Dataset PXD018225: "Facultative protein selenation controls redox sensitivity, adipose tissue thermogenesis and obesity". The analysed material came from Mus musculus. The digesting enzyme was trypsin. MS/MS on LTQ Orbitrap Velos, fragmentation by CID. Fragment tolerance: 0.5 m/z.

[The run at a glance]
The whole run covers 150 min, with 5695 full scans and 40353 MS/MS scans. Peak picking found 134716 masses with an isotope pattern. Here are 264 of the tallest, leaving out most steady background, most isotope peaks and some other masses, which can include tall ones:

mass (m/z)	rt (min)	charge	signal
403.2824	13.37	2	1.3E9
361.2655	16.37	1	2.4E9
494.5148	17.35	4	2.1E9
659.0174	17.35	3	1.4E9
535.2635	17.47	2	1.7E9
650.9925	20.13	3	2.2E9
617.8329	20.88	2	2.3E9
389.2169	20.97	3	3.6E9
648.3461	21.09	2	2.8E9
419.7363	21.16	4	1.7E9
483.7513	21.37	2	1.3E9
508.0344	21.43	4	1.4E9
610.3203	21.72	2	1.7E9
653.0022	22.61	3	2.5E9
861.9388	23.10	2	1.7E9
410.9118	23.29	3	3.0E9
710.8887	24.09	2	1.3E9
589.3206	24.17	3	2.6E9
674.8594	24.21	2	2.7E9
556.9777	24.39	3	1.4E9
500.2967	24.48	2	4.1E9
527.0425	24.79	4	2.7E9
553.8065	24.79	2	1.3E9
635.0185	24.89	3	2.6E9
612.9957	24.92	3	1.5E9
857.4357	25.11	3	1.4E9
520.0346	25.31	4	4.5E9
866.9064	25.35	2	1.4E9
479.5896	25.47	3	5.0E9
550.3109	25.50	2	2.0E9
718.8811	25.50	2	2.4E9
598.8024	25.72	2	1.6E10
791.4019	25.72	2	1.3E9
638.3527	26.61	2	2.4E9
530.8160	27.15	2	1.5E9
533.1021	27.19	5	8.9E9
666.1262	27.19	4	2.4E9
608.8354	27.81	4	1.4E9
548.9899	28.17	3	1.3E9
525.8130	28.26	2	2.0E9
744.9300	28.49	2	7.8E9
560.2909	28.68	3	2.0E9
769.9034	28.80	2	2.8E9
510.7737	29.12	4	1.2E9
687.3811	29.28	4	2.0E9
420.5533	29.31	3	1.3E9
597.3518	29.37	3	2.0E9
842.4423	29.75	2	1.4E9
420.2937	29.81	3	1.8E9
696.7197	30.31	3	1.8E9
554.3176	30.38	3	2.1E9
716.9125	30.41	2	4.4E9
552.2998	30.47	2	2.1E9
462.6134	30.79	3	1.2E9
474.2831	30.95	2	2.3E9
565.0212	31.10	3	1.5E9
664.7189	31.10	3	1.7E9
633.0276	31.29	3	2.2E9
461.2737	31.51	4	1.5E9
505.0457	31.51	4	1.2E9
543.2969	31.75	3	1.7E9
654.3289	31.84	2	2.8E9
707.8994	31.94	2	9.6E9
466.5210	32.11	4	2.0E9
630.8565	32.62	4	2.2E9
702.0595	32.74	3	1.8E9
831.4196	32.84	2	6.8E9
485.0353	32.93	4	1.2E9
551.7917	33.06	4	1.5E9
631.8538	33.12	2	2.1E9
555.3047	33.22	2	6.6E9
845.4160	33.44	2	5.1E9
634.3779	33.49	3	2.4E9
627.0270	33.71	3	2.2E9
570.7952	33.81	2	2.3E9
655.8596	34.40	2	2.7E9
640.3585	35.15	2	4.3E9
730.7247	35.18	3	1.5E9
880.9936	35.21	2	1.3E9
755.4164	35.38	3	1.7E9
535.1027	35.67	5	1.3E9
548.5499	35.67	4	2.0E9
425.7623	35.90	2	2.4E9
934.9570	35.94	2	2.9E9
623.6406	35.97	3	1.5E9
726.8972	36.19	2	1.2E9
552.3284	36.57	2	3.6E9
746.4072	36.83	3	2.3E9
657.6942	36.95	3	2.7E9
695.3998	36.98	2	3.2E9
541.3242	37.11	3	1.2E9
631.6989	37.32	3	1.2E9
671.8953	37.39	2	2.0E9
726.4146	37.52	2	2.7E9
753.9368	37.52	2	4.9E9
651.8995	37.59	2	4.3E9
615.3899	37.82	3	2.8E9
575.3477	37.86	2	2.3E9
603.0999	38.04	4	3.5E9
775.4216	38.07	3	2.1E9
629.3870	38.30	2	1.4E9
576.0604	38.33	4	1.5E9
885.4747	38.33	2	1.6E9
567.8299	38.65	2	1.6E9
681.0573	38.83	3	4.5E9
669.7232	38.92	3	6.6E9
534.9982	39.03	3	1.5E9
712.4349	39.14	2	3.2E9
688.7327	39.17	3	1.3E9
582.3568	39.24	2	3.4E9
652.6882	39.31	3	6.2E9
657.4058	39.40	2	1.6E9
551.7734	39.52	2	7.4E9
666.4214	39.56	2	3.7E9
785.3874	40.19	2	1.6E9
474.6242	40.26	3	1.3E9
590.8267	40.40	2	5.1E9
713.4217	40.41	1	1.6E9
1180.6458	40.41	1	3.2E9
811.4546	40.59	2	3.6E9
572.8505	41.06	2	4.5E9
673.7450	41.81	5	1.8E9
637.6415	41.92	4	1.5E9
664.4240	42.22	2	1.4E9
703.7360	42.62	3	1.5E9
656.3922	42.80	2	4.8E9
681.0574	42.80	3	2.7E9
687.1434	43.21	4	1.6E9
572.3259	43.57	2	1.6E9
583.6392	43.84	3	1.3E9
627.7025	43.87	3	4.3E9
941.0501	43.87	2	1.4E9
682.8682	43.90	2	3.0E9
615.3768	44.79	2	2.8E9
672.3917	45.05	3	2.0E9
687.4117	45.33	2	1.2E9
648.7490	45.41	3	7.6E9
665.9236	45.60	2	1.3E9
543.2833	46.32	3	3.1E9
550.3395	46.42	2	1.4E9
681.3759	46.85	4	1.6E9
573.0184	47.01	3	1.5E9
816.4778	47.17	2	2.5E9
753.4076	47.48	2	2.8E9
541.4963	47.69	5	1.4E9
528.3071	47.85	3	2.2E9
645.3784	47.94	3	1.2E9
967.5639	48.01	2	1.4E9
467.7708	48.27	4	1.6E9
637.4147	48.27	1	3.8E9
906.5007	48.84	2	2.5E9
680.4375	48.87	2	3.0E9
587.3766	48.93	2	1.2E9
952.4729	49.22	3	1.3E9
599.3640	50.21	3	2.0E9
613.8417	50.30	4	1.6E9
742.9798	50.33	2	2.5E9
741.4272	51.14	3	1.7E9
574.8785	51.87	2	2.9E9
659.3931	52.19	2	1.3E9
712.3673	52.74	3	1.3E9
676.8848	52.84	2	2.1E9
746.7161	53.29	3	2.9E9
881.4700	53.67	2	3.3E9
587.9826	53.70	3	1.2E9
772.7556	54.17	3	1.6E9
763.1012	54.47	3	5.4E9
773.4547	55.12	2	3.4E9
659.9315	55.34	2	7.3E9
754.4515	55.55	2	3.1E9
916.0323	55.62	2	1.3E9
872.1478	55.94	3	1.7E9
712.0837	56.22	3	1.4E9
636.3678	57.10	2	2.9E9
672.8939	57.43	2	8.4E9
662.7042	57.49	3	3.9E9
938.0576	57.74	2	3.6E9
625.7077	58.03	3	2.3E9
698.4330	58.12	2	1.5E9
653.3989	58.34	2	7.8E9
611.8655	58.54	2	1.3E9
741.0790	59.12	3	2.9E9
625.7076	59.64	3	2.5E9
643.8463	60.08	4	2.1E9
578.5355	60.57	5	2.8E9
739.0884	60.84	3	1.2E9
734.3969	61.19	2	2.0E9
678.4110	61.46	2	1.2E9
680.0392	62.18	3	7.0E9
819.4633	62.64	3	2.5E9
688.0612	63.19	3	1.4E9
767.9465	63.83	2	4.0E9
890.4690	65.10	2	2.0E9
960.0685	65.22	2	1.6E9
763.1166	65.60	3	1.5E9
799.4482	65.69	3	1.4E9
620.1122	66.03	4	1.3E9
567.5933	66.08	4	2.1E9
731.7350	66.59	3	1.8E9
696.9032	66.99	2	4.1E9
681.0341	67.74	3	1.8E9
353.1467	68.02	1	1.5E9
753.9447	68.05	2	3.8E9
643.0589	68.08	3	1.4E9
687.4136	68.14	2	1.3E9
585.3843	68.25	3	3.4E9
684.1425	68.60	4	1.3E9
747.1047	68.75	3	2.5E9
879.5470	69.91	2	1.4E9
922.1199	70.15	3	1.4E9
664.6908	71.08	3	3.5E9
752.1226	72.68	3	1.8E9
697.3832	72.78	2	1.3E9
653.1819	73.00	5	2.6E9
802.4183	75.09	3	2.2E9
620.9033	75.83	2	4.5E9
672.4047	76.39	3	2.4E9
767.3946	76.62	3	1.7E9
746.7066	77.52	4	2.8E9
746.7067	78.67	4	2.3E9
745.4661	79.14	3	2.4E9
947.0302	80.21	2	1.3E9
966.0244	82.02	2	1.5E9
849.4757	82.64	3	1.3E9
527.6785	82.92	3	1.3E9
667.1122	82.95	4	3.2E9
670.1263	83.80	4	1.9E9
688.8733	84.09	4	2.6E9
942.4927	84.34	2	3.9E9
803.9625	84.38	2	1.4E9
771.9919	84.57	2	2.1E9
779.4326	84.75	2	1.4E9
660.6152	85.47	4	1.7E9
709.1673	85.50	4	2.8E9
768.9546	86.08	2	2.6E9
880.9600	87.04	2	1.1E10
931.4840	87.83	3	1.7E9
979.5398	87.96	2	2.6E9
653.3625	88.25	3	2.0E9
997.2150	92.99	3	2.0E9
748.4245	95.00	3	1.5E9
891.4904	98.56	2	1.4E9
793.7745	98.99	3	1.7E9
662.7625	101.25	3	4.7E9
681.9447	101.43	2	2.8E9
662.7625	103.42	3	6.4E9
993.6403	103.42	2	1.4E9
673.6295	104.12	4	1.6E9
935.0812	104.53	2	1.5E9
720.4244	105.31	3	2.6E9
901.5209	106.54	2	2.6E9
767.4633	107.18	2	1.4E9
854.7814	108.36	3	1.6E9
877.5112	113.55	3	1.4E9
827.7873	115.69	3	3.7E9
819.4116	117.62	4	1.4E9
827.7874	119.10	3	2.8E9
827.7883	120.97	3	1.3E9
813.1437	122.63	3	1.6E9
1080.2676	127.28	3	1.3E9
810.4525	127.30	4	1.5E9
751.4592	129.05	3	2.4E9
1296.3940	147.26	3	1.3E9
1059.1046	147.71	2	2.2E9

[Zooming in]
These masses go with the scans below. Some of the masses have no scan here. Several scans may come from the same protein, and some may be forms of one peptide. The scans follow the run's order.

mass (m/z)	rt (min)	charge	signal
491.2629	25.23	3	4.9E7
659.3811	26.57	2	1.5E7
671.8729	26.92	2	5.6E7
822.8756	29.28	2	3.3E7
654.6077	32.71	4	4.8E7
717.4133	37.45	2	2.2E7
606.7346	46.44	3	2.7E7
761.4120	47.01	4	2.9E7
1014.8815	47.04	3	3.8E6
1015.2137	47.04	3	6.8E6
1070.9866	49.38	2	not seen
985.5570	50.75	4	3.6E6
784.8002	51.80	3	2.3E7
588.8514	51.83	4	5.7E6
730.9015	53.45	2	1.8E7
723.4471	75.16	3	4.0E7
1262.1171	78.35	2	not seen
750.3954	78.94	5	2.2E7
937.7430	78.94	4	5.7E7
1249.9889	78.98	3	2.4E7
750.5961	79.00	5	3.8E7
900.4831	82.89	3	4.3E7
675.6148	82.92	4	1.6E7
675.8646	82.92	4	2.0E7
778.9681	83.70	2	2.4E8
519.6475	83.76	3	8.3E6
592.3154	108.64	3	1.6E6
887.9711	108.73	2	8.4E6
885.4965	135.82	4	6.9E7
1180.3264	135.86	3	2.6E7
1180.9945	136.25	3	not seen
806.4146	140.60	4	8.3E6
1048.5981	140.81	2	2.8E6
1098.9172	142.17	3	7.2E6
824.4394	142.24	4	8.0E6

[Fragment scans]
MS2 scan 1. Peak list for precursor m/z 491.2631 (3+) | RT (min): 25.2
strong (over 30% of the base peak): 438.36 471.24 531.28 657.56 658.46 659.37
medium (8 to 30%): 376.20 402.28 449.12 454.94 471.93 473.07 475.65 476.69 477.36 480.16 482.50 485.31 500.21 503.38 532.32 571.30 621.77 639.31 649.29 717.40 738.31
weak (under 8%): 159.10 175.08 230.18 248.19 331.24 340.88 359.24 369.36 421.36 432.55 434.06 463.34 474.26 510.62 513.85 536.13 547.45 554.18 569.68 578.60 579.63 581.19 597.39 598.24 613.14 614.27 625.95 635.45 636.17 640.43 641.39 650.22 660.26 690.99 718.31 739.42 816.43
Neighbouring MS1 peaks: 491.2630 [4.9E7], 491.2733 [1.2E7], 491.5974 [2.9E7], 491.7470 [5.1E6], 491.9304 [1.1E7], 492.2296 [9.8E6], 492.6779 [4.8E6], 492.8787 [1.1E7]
Interpretation: (tmt)-TAEWVRPC(nem)R 0.99
Interpreted peaks: imm. W 159.10 | y1 175.08 | b1 331.24 | b2 402.28 | y6^2 471.24 | p-H2O^3 485.31 | y3 500.21 | a3 503.38 | b3 531.28 | b3 iso1 532.32 | y8^2 571.30 | y4-NH3 639.31 | y4-NH3 iso1 640.43 | b8^2 649.29 | b4 717.40 | b4 iso1 718.31 | b5 816.43

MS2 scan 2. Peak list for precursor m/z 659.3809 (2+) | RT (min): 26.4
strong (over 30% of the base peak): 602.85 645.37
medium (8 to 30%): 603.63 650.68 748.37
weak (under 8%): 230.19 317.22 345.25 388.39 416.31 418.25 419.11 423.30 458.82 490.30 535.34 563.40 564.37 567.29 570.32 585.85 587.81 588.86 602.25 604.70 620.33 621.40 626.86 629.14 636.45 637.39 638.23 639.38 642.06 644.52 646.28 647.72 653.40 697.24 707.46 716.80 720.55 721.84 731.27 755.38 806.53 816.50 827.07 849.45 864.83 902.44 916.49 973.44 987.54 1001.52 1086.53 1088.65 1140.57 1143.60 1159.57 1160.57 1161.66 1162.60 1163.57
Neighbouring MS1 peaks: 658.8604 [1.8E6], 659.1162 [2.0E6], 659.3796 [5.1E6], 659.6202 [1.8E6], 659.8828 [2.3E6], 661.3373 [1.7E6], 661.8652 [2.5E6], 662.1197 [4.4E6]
Interpretation: (tmt)-SVFGQPAAVGR 0.99
Interpreted peaks: b1 317.22 | b2 416.31 | b3 563.40 | b3 iso1 564.37 | y6 570.32 | b4-H2O 602.25 | p-H2O^2 650.68 | b5-NH3 731.27 | b5 748.37 | y8 755.38 | y9 902.44 | b8 987.54 | y10 1001.52 | b9 1086.53

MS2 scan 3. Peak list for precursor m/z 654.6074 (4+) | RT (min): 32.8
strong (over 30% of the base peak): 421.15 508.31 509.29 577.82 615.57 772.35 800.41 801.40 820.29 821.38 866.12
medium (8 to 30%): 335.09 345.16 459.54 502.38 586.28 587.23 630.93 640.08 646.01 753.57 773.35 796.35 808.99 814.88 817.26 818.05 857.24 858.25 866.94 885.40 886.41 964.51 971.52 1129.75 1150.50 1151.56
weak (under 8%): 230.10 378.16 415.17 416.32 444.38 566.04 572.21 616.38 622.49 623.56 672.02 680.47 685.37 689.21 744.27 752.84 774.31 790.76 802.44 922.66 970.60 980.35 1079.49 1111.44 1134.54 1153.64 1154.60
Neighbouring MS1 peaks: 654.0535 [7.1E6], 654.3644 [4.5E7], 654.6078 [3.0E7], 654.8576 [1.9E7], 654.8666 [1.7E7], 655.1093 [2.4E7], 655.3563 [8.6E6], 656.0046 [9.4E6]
Interpretation: (tmt)-QC(nem)ADLPEEDEELRK(tmt)K(tmt) 0.99
Interpreted peaks: y7^3 459.54 | y10^3 577.82 | b2 586.28 | y11^3 615.57 | y6^2 630.93 | y8^2 752.84 | b4 772.35 | b4 iso1 773.35 | y9^2 817.26 | y10^2 866.12 | b5 885.40 | b5 iso1 886.41 | y11^2 922.66 | b6-H2O 964.51 | y12^2 980.35 | b7 1111.44 | y14^2 1129.75

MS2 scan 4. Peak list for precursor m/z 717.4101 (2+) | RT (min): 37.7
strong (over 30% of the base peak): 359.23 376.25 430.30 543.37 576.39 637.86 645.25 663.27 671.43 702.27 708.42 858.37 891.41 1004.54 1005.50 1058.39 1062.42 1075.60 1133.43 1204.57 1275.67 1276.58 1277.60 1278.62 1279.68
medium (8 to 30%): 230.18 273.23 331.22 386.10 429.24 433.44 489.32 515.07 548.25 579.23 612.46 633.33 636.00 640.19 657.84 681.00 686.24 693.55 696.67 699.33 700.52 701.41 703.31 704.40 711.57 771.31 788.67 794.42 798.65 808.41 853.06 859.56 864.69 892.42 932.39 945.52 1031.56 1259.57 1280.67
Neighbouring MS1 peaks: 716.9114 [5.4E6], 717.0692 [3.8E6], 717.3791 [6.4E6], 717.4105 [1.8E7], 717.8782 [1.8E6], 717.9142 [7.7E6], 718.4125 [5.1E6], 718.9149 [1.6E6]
Interpretation: (tmt)-EAIC(nem)SSLK(tmt) 0.99
Interpreted peaks: a1 331.22 | b1 359.23 | y1 376.25 | b2 430.30 | y2 489.32 | b3 543.37 | y3 576.39 | y4 663.27 | p-H2O^2 708.42 | b4 771.31 | b5 858.37 | b5 iso1 859.56 | y5 891.41 | y5 iso1 892.42 | b6 945.52 | y6 1004.54 | b7 1058.39 | y7 1075.60

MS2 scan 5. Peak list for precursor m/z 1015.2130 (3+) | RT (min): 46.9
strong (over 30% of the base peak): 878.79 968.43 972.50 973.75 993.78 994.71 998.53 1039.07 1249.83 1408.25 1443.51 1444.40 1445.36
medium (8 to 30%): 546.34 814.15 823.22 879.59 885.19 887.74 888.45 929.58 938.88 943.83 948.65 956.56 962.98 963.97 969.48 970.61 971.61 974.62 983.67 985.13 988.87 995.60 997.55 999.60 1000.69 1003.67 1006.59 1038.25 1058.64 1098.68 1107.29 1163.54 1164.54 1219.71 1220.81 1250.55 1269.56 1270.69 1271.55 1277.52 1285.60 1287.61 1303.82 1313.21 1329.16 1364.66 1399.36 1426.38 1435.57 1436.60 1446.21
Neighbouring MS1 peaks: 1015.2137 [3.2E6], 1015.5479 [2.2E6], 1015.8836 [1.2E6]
Interpretation: (tmt)-SASAPTLAETEK(tmt)ETAEHLN(deam)LAGTSR 0.40
Interpreted peaks: b4 546.34 | b12-H2O^2 or b19^3 814.15 | b12^2 823.22 | y14^2 or b13-H2O^2 878.79 | b13^2 887.74 | y15^2 943.83 | y16^2 993.78 | b16^2 1038.25 | y17^2 1058.64 | y10 1098.68 | b19^2 1220.81 | y21^2 1249.83 | b11-H2O 1269.56 | y12 1270.69 | y12 iso1 1271.55 | b20^2 1277.52 | y22^2 1285.60 | b11 1287.61 | b21-H2O^2 1303.82 | y23^2 1329.16 | y24^2 1364.66 | b24-H2O^2 1426.38 | b24^2 1435.57

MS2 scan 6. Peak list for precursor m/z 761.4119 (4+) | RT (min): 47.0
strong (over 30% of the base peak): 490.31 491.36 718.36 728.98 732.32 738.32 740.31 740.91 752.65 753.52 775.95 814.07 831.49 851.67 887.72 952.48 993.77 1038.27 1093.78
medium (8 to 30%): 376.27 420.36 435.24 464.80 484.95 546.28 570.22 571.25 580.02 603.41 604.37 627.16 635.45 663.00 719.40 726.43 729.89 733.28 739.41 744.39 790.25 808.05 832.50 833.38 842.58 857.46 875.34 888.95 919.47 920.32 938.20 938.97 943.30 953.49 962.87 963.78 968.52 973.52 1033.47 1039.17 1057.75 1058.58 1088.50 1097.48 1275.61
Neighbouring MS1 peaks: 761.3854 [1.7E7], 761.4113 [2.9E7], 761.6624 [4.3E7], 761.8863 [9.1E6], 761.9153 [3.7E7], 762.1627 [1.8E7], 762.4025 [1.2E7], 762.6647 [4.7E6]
Interpretation: (tmt)-SASAPTLAETEK(tmt)ETAEHLNLAGTSR 0.99
Interpreted peaks: y4 420.36 | y9^2 484.95 | b4 546.28 | y6 604.37 | y12^2 635.45 | y16^3 663.00 | y7 718.36 | y7 iso1 719.40 | b6-H2O 726.43 | b17^3 738.32 | b6 744.39 | b18^3 775.95 | b19^3 or b12-H2O^2 814.07 | y8 831.49 | y8 iso1 832.50 | b20^3 851.67 | b7 857.46 | b13^2 887.72 | b14^2 938.20 | y15^2 943.30 | y9 968.52 | b15^2 973.52 | y16^2 993.77 | b16^2 1038.27 | y18^2 1093.78 | y10 or b17-H2O^2 1097.48

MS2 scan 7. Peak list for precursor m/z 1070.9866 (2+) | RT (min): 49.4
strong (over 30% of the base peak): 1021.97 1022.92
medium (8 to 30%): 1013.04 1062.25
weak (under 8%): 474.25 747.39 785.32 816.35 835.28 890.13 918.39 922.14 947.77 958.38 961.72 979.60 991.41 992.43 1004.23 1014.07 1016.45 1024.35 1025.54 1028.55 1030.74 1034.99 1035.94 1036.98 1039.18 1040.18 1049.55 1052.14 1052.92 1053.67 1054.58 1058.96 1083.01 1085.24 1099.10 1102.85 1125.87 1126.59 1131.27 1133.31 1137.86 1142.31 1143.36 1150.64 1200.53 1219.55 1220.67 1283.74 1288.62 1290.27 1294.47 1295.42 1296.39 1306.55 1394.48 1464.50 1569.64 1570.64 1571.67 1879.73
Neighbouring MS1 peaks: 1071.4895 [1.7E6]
Interpretation: (tmt)-GSQGTSPFPMSPPS(ph)PDSR 0.85
Interpreted peaks: b6 747.39 | y7 835.28 | b8 991.41 | b8 iso1 992.43 | p-H3PO4^2 1021.97 | p-H2O^2 1062.25 | b10 1219.55 | b10 iso1 1220.67 | b11-H2O 1288.62 | b11 1306.55 | b14-H3PO4 1569.64 | b14-H3PO4 iso1 1570.64 | b16 1879.73

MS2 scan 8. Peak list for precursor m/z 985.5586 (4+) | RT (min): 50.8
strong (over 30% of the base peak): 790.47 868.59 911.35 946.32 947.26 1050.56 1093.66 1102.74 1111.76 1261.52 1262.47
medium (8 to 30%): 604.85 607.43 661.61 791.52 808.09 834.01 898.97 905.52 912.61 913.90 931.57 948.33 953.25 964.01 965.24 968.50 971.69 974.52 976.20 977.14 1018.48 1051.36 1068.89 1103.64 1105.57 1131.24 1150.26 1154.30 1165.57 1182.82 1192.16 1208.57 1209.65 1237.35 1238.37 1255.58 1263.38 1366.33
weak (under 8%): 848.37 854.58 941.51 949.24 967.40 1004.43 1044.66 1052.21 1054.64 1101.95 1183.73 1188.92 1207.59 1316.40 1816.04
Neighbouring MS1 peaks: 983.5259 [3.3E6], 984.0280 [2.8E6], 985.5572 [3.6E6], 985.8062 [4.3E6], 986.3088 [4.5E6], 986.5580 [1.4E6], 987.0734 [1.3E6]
Interpretation: (tmt)-YVDEK(tmt)DVAK(tmt)PSEEEQK(tmt)ELDEITAK(tmt) 0.99
Interpreted peaks: b6^2 604.85 | b3 607.43 | y5 790.47 | y5 iso1 791.52 | y16^3 854.58 | b9^2 868.59 | y6 905.52 | y18^3 911.35 | b16^3 931.57 | y12^2 946.32 | y7 1018.48 | b19^3 1050.56 | y20^3 1068.89 | b5 1093.66 | y15^2 1102.74 | y21^3 1111.76 | y22^3 1150.26 | b14^2 1154.30 | b23^3 1188.92 | b6 1208.57 | b6 iso1 1209.65 | y18^2 1366.33 | b10-NH3 1816.04

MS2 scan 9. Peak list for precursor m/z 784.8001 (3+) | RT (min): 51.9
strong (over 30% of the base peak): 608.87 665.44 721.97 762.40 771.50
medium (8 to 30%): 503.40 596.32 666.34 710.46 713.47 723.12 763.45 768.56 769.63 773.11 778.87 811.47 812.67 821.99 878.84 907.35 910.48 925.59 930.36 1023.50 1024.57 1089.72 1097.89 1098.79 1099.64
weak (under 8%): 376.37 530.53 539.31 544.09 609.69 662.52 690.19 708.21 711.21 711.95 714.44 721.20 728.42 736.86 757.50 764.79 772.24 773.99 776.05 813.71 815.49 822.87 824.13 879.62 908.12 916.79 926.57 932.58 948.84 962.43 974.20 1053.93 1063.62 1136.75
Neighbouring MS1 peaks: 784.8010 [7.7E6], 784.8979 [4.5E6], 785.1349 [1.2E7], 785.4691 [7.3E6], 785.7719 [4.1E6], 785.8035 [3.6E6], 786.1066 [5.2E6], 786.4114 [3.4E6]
Interpretation: (tmt)-SADK(tmt)NLEIIVTNGYK(tmt) 0.99
Interpreted peaks: y1 376.37 | b3 or y7-H2O^2 503.40 | y2 539.31 | y3 596.32 | b7^2 608.87 | b8^2 665.44 | y4 710.46 | b9^2 721.97 | b10-H2O^2 762.40 | b10^2 771.50 | p-H2O^3 778.87 | y5 811.47 | y5 iso1 812.67 | b11^2 821.99 | b12^2 878.84 | b13^2 907.35 | y6 910.48 | y12^2 925.59 | y7 1023.50 | y7 iso1 1024.57 | y8 1136.75

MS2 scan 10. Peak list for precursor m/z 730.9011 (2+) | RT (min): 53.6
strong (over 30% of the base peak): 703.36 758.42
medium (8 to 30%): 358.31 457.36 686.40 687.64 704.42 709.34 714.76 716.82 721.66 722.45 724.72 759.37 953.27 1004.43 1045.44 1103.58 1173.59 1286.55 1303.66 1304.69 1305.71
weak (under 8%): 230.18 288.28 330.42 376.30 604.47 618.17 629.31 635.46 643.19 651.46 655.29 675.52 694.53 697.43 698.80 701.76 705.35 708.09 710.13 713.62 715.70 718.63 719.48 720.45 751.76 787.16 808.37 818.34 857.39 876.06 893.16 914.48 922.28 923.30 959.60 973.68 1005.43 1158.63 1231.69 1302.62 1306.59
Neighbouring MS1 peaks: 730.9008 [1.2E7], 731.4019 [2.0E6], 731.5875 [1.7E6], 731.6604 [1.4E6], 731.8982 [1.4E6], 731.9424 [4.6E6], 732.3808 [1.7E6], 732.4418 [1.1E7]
Interpretation: (tmt)-QVWDVGMLQR 0.99
Interpreted peaks: a1 330.42 | b1 358.31 | b2 457.36 | y5 604.47 | b3 643.19 | y6-NH3 686.40 | y6 703.36 | y6 iso1 704.42 | p-H2O^2 721.66 | b4 758.42 | b4 iso1 759.37 | y7 818.34 | b5 857.39 | b6 914.48 | y8 1004.43 | y8 iso1 1005.43 | b7 1045.44 | y9 1103.58 | b8 1158.63 | b9 1286.55

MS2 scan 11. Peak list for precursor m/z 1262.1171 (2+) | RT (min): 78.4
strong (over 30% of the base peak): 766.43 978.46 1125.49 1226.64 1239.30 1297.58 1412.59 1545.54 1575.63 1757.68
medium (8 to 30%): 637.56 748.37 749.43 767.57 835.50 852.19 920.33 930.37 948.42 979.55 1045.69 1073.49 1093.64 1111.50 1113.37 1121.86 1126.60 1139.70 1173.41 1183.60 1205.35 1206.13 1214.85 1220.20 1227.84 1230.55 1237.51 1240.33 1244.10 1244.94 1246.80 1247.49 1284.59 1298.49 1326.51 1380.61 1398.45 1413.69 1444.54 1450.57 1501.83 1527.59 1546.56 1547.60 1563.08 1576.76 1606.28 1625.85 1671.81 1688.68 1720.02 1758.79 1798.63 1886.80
Interpretation: (tmt)-DGTGGMSIYGETFPDENFK(tmt) 0.99
Interpreted peaks: y3 637.56 | b6 748.37 | b6 iso1 749.43 | y4 766.43 | y4 iso1 767.57 | b7 835.50 | a8 920.33 | b8-H2O 930.37 | b8 948.42 | y6 978.46 | y6 iso1 979.55 | b9 1111.50 | y7 1125.49 | y7 iso1 1126.60 | y8 1226.64 | y8 iso1 1227.84 | b11 1297.58 | b11 iso1 1298.49 | b12-H2O 1380.61 | b12 1398.45 | y10 1412.59 | y10 iso1 1413.69 | b13-H2O 1527.59 | b13 1545.54 | b13 iso1 1546.56 | y11 1575.63 | y11 iso1 1576.76 | y12-NH3 1671.81 | y12 1688.68 | b15 1757.68 | b15 iso1 1758.79 | b16 1886.80

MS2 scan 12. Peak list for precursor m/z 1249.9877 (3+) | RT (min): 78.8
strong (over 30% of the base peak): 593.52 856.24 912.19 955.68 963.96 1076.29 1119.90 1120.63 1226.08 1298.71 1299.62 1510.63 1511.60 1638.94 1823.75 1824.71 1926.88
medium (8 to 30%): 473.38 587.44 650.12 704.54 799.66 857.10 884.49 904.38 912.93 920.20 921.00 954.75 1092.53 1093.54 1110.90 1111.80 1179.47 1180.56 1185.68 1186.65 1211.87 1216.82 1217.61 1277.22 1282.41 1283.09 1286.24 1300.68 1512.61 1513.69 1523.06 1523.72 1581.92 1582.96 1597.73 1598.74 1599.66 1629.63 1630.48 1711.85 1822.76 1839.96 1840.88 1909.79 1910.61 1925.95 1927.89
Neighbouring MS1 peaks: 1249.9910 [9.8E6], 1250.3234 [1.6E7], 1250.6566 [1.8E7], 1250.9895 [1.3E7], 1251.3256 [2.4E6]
Interpretation: (tmt)-K(tmt)PSLVSDLPWEGASPQSPSFSGSEDSGSPK(tmt) 0.99
Interpreted peaks: y2 473.38 | b1 587.44 | b7^2 593.52 | b8^2 650.12 | b11^2 856.24 | b4 884.49 | y16^2 912.19 | b13^2 920.20 | y17^2 955.68 | b14^2 963.96 | b16^2 1076.29 | y9 1092.53 | y9 iso1 1093.54 | b17^2 1119.90 | y10 1179.47 | y10 iso1 1180.56 | b7 1185.68 | b19^2 1211.87 | y23^2 1282.41 | b8 1298.71 | b8 iso1 1299.62 | y13 1510.63 | y13 iso1 1511.60 | b25^2 1523.06 | y28-H2O^2 1523.72 | b10 1581.92 | b10 iso1 1582.96 | y14 1597.73 | y14 iso1 1598.74 | y16 1822.76 | y16 iso1 1823.75 | y17 1909.79 | y17 iso1 1910.61 | b14 1925.95

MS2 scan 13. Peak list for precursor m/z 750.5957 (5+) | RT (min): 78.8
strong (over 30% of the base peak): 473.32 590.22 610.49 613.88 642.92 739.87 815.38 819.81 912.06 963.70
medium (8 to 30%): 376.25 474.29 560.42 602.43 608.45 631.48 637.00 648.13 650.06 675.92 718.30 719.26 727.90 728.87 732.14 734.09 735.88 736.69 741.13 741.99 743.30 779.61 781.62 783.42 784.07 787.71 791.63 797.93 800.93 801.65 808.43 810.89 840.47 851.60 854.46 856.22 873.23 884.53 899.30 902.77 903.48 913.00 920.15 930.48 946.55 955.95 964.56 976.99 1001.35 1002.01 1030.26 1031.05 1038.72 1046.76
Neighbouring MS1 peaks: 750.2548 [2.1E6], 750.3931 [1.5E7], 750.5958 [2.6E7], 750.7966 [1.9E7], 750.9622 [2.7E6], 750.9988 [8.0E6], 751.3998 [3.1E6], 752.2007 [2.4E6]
Interpretation: (tmt)-K(tmt)PSLVSDLPWEGASPQSPSFSGSEDSGSPK(tmt) via the M+1 peak 0.90
Interpreted peaks: y1 376.25 | y2 473.32 | y2 iso1 474.29 | y3 560.42 | y10^2 590.22 | b8^2 650.06 | b10^2 791.63 | b11^2 856.22 | b4 or b12^2 884.53 | y16^2 912.06 | b13^2 920.15 | y7-H2O 930.48 | b14^2 963.70

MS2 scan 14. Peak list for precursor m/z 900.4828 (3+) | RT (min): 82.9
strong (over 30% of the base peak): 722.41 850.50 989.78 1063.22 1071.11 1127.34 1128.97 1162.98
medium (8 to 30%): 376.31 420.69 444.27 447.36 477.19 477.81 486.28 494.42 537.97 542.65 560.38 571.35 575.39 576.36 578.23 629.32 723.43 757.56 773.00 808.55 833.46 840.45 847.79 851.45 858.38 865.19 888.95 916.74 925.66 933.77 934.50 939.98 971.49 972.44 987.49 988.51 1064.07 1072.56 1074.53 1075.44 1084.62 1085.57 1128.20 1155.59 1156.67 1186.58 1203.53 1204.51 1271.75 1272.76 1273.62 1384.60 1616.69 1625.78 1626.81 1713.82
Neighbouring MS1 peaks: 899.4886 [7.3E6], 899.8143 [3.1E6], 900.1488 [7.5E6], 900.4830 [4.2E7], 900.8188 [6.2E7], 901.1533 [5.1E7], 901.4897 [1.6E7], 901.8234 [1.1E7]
Interpretation: (tmt)-VDGQQTIIAC(nem)IESHQFQAK(tmt) 0.99
Interpreted peaks: y1 376.31 | b2 444.27 | y2 447.36 | y6^2 494.42 | y7^2 537.97 | y3 575.39 | b9^2 578.23 | b4 629.32 | y4 722.41 | y4 iso1 723.43 | y10^2 773.00 | y11^2 808.55 | y5-NH3 833.46 | b6-H2O 840.45 | y5 850.50 | y5 iso1 851.45 | b6 858.38 | y12^2 865.19 | b14^2 925.66 | b7 971.49 | b7 iso1 972.44 | y6 987.49 | y6 iso1 988.51 | b15^2 989.78 | b16^2 1063.22 | y7 1074.53 | y7 iso1 1075.44 | b8 1084.62 | b8 iso1 1085.57 | b17^2 1127.34 | y17^2 1128.97 | b9 1155.59 | b9 iso1 1156.67 | b18^2 1162.98 | y8-NH3 or y18^2 1186.58 | y8 1203.53 | y8 iso1 1204.51 | b12 1625.78

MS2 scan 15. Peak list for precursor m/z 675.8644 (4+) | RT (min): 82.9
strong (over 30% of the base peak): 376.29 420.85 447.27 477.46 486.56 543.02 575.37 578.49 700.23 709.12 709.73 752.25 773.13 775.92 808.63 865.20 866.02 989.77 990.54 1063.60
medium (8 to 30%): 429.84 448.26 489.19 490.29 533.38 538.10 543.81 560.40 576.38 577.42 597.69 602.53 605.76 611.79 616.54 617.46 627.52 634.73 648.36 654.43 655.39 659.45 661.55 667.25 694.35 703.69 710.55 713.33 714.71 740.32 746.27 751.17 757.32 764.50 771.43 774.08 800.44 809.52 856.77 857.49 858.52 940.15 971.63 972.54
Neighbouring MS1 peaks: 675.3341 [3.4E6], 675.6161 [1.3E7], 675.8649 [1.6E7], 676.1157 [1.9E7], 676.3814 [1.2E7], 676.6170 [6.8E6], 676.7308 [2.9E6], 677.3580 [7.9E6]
Interpretation: (tmt)-VDGQQTIIAC(nem)IESHQFQAK(tmt) via the M+1 peak 0.85 or (tmt)-VDGQQTIIAC(nem)IESHQ(deam)FQAK(tmt) 0.10
Interpreted peaks for the leading candidate: y1 376.29 | y2 447.27 | y2 iso1 448.26 | y3 575.37 | y3 iso1 576.38 | b9^2 578.49 | y8^2 602.53 | b5 757.32 | y10^2 773.13 | y11^2 808.63 | y12^2 865.20 | b7 971.63 | b15^2 989.77

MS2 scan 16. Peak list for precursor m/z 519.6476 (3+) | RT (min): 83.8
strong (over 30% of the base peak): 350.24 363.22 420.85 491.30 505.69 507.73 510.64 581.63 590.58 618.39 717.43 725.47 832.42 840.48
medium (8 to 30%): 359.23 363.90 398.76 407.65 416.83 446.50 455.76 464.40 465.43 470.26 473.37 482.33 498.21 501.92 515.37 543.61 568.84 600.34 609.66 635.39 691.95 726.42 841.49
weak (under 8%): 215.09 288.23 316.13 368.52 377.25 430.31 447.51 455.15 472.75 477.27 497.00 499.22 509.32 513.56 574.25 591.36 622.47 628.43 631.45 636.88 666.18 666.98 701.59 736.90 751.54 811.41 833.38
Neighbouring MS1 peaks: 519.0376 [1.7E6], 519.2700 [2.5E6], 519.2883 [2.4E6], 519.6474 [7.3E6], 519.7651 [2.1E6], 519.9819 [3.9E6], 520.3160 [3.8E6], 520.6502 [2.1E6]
Interpretation: (tmt)-SLSTVDPINILR 0.99
Interpreted peaks: y2 288.23 | b5^2 359.23 | y6^2 363.22 | b6^2 416.83 | y7^2 420.85 | b2 430.31 | b7^2 465.43 | y8^2 470.26 | y4-NH3 498.21 | y4 515.37 | b4-H2O 600.34 | b4 618.39 | y5 628.43 | b10^2 635.39 | b11^2 691.95 | b5 717.43 | y6 725.47 | y6 iso1 726.42 | b6 832.42 | b6 iso1 833.38 | y7 840.48 | y7 iso1 841.49

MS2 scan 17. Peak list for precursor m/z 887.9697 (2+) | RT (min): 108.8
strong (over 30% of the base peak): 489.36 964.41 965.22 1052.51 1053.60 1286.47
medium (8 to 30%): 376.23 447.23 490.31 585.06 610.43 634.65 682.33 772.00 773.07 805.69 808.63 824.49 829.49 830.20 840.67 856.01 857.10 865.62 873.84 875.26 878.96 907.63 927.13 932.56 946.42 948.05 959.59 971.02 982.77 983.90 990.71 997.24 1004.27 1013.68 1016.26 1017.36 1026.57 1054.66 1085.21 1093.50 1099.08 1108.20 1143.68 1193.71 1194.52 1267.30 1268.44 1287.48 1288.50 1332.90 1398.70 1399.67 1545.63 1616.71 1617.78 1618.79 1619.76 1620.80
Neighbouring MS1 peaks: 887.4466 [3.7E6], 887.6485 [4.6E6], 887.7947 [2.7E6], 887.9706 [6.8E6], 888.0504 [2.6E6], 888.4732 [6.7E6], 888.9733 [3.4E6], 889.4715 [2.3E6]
Interpretation: (tmt)-FGFTFNC(nem)DIK(tmt) 0.99
Interpreted peaks: y1 376.23 | y2 489.36 | y2 iso1 490.31 | b4 682.33 | b5 829.49 | p-H2O^2 878.96 | y5 946.42 | y6 1093.50 | y7 1194.52 | b8 1286.47 | b8 iso1 1287.48 | y9 1398.70

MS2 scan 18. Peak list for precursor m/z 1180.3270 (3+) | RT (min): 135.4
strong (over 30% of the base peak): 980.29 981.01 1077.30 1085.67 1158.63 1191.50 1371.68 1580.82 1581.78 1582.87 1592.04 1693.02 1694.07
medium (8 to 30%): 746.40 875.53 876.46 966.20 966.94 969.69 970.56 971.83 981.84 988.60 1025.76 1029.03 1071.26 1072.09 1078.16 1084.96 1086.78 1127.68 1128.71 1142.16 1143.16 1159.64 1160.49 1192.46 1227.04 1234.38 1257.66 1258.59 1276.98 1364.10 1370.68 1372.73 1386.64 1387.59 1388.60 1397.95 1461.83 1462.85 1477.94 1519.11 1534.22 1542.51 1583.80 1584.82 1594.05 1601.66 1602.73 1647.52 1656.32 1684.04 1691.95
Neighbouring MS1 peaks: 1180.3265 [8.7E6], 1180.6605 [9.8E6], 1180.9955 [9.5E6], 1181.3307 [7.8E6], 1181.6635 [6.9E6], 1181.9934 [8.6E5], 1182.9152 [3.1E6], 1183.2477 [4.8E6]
Interpretation: (tmt)-QVQC(nem)MSLLESQK(tmt)PLPDAVLEELQK(tmt) 0.99
Interpreted peaks: y4 746.40 | y5 875.53 | y13^2 969.69 | b12^2 980.29 | y6 988.60 | b13^2 1029.03 | y15^2 1077.30 | b14^2 1084.96 | y8 1158.63 | y8 iso1 1159.64 | b16^2 1191.50 | b17^2 1227.04 | b8 1257.66 | y20^2 1364.10 | y10 1370.68 | b9 1386.64 | b21^2 1461.83 | y21^2 1477.94 | y12 1580.82 | b11 1601.66 | b11 iso1 1602.73

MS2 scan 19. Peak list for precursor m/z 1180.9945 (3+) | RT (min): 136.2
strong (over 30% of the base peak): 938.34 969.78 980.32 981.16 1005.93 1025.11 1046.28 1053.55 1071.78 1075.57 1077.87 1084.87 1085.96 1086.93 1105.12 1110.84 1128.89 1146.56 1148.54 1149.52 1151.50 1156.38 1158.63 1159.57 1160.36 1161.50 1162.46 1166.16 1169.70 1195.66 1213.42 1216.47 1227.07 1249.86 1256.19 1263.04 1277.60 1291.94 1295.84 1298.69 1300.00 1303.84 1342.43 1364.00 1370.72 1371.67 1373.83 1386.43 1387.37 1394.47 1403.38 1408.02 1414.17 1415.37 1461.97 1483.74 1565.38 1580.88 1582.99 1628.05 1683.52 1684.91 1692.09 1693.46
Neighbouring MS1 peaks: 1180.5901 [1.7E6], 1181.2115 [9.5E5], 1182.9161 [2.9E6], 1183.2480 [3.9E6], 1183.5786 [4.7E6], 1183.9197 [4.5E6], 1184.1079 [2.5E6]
Interpretation: (tmt)-GQPPGTTVALSLVNEAQYLLVNTSSILELQR 0.35 or (tmt)-QVQC(nem)MSLLESQK(tmt)PLPDAVLEELQK(tmt) via the M+2 peak 0.05
Interpreted peaks for the leading candidate: y18^2 1046.28 | y21^2 1195.66 | b23^2 1298.69 | b24^2 1342.43 | y30^2 1628.05

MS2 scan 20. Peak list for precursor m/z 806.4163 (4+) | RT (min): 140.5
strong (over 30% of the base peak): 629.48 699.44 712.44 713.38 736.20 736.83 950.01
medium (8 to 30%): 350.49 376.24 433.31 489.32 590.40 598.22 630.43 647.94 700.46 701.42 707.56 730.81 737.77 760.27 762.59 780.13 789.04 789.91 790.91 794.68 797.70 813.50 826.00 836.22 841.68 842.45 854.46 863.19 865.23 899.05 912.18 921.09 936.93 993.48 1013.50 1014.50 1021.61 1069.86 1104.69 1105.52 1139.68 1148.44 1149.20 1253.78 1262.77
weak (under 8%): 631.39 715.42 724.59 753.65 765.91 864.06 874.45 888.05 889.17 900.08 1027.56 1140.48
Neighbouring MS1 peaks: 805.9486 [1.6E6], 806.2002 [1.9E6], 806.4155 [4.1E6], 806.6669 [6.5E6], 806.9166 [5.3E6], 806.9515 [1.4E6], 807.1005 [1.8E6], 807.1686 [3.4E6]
Interpretation: (tmt)-HVVQEEEDVQTAMAC(nem)LASC(nem)PLLK(tmt) 0.99
Interpreted peaks: y4^2 350.49 | y1 376.24 | y2 489.32 | b8^2 598.22 | b9^2 647.94 | y4 699.44 | b11-H2O^2 753.65 | b11^2 762.59 | b12-H2O^2 789.04 | b13-H2O^2 854.46 | b14^2 899.05 | b16^2 1069.86 | b17^2 1105.52 | b18-H2O^2 1139.68 | b18^2 1148.44 | b19-H2O^2 1253.78 | b19^2 1262.77

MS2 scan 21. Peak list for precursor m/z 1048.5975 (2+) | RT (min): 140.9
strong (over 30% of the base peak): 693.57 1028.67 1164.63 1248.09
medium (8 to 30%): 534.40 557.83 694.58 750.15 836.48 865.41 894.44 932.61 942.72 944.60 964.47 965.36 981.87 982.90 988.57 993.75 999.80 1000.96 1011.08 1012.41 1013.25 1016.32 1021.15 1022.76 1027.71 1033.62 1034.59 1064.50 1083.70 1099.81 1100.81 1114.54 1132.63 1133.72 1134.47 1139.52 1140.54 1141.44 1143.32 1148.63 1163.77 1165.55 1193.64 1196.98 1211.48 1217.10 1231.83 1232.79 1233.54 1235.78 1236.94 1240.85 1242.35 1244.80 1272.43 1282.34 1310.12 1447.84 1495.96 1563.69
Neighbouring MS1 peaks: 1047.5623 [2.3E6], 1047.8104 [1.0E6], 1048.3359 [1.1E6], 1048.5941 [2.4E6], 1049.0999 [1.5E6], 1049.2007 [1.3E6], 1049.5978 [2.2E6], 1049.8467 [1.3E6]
Interpretation: (tmt)-WSFSQVVTGLIDTGK(tmt) 0.90
Interpreted peaks: y3 534.40 | b5 865.41 | y7 932.61 | b6 964.47 | b6 iso1 965.36 | y8 1033.62 | y9 1132.63 | b8 1164.63 | b8 iso1 1165.55 | y10 1231.83 | y10 iso1 1232.79 | b11 1447.84

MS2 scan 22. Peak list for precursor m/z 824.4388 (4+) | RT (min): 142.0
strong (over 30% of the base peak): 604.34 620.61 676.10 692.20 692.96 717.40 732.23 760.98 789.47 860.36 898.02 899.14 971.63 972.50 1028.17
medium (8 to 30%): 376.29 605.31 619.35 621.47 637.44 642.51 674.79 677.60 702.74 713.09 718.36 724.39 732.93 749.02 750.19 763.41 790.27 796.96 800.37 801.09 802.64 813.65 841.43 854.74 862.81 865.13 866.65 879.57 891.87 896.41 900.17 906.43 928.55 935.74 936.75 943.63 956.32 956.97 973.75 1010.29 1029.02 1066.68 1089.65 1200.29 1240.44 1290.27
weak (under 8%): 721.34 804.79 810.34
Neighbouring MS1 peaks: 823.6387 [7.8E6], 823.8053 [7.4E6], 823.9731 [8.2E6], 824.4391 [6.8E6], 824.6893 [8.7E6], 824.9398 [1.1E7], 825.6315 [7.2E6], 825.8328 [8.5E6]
Interpretation: (tmt)-ETELYQYNILEMNAIPAAQGVLC(nem)K(tmt) 0.90
Interpreted peaks: y1 376.29 | y2 604.34 | y2 iso1 605.31 | y10^2 677.60 | y11^2 713.09 | y3 717.40 | y3 iso1 718.36 | y15^2 956.97 | b14^2 971.63 | b15^2 1028.17 | b20^2 or y9 1240.44

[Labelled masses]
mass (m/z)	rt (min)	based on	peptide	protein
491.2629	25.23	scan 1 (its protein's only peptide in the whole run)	(tmt)-TAEWVRPC(nem)R	Marchf5 (rests on one peptide)
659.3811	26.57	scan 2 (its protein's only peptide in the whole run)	(tmt)-SVFGQPAAVGR	Tor4a (rests on one peptide)
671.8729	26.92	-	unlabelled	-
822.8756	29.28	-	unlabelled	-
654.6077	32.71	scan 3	(tmt)-QC(nem)ADLPEEDEELRK(tmt)K(tmt)	Vps18
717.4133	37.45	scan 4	(tmt)-EAIC(nem)SSLK(tmt)	Vps18
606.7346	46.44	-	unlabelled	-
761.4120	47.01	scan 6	(tmt)-SASAPTLAETEK(tmt)ETAEHLNLAGTSR	a variant or close relative of Ppfibp1
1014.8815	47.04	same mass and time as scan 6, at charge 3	(tmt)-SASAPTLAETEK(tmt)ETAEHLNLAGTSR	a variant or close relative of Ppfibp1
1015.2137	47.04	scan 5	(tmt)-SASAPTLAETEK(tmt)ETAEHLN(deam)LAGTSR (only a guess)	a variant or close relative of Ppfibp1, if the peptide is right
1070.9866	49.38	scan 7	(tmt)-GSQGTSPFPMSPPS(ph)PDSR	Ppfibp1
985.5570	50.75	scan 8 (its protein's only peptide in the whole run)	(tmt)-YVDEK(tmt)DVAK(tmt)PSEEEQK(tmt)ELDEITAK(tmt)	Cdc40 (rests on one peptide)
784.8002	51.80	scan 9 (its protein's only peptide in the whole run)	(tmt)-SADK(tmt)NLEIIVTNGYK(tmt)	Acbd5 (rests on one peptide)
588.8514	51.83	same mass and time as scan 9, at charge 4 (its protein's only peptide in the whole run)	(tmt)-SADK(tmt)NLEIIVTNGYK(tmt)	Acbd5 (rests on one peptide)
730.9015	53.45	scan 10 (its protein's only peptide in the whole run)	(tmt)-QVWDVGMLQR	Mvk (rests on one peptide)
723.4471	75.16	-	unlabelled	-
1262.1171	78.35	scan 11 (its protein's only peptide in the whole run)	(tmt)-DGTGGMSIYGETFPDENFK(tmt)	Ppic (rests on one peptide)
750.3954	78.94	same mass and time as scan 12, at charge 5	(tmt)-K(tmt)PSLVSDLPWEGASPQSPSFSGSEDSGSPK(tmt)	Sntb2
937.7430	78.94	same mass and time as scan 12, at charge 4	(tmt)-K(tmt)PSLVSDLPWEGASPQSPSFSGSEDSGSPK(tmt)	Sntb2
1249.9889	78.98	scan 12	(tmt)-K(tmt)PSLVSDLPWEGASPQSPSFSGSEDSGSPK(tmt)	Sntb2
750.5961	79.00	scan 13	(tmt)-K(tmt)PSLVSDLPWEGASPQSPSFSGSEDSGSPK(tmt) via the M+1 peak	Sntb2
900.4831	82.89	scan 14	(tmt)-VDGQQTIIAC(nem)IESHQFQAK(tmt)	Capza2
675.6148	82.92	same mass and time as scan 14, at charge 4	(tmt)-VDGQQTIIAC(nem)IESHQFQAK(tmt)	Capza2
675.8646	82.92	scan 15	(tmt)-VDGQQTIIAC(nem)IESHQFQAK(tmt) via the M+1 peak	Capza2
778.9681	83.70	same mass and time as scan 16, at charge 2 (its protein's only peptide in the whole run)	(tmt)-SLSTVDPINILR	Tfb2m (rests on one peptide)
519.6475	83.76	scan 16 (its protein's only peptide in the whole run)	(tmt)-SLSTVDPINILR	Tfb2m (rests on one peptide)
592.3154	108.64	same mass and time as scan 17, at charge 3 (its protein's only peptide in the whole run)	(tmt)-FGFTFNC(nem)DIK(tmt)	RtcA (rests on one peptide)
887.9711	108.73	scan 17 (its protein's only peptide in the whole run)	(tmt)-FGFTFNC(nem)DIK(tmt)	RtcA (rests on one peptide)
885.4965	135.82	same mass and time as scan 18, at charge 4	(tmt)-QVQC(nem)MSLLESQK(tmt)PLPDAVLEELQK(tmt)	Skic3
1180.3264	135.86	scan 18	(tmt)-QVQC(nem)MSLLESQK(tmt)PLPDAVLEELQK(tmt)	Skic3
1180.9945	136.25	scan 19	(tmt)-GQPPGTTVALSLVNEAQYLLVNTSSILELQR (only a guess)	-
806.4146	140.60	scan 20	(tmt)-HVVQEEEDVQTAMAC(nem)LASC(nem)PLLK(tmt)	Vps18
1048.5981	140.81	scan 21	(tmt)-WSFSQVVTGLIDTGK(tmt)	Skic3
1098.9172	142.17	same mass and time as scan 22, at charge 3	(tmt)-ETELYQYNILEMNAIPAAQGVLC(nem)K(tmt)	Skic3
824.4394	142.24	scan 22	(tmt)-ETELYQYNILEMNAIPAAQGVLC(nem)K(tmt)	Skic3

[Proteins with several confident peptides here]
- Scans 3, 4 and 20: 3 peptides of Vacuolar protein sorting-associated protein 18 homolog (Vps18, Q8R307). These scans cover residues 740-754, 762-784 and 803-810 of its 973 residues.
- Scans 6 and 7: 2 peptides of Liprin-beta-1 (Ppfibp1, Q8C8U0) or of its close relatives. Scan 5 may belong here too.
- Scans 18, 21 and 22: 3 peptides of Superkiller complex protein 3 (Skic3, F8VPK0). These scans cover residues 948-971, 1326-1340 and 1367-1390 of its 1563 residues.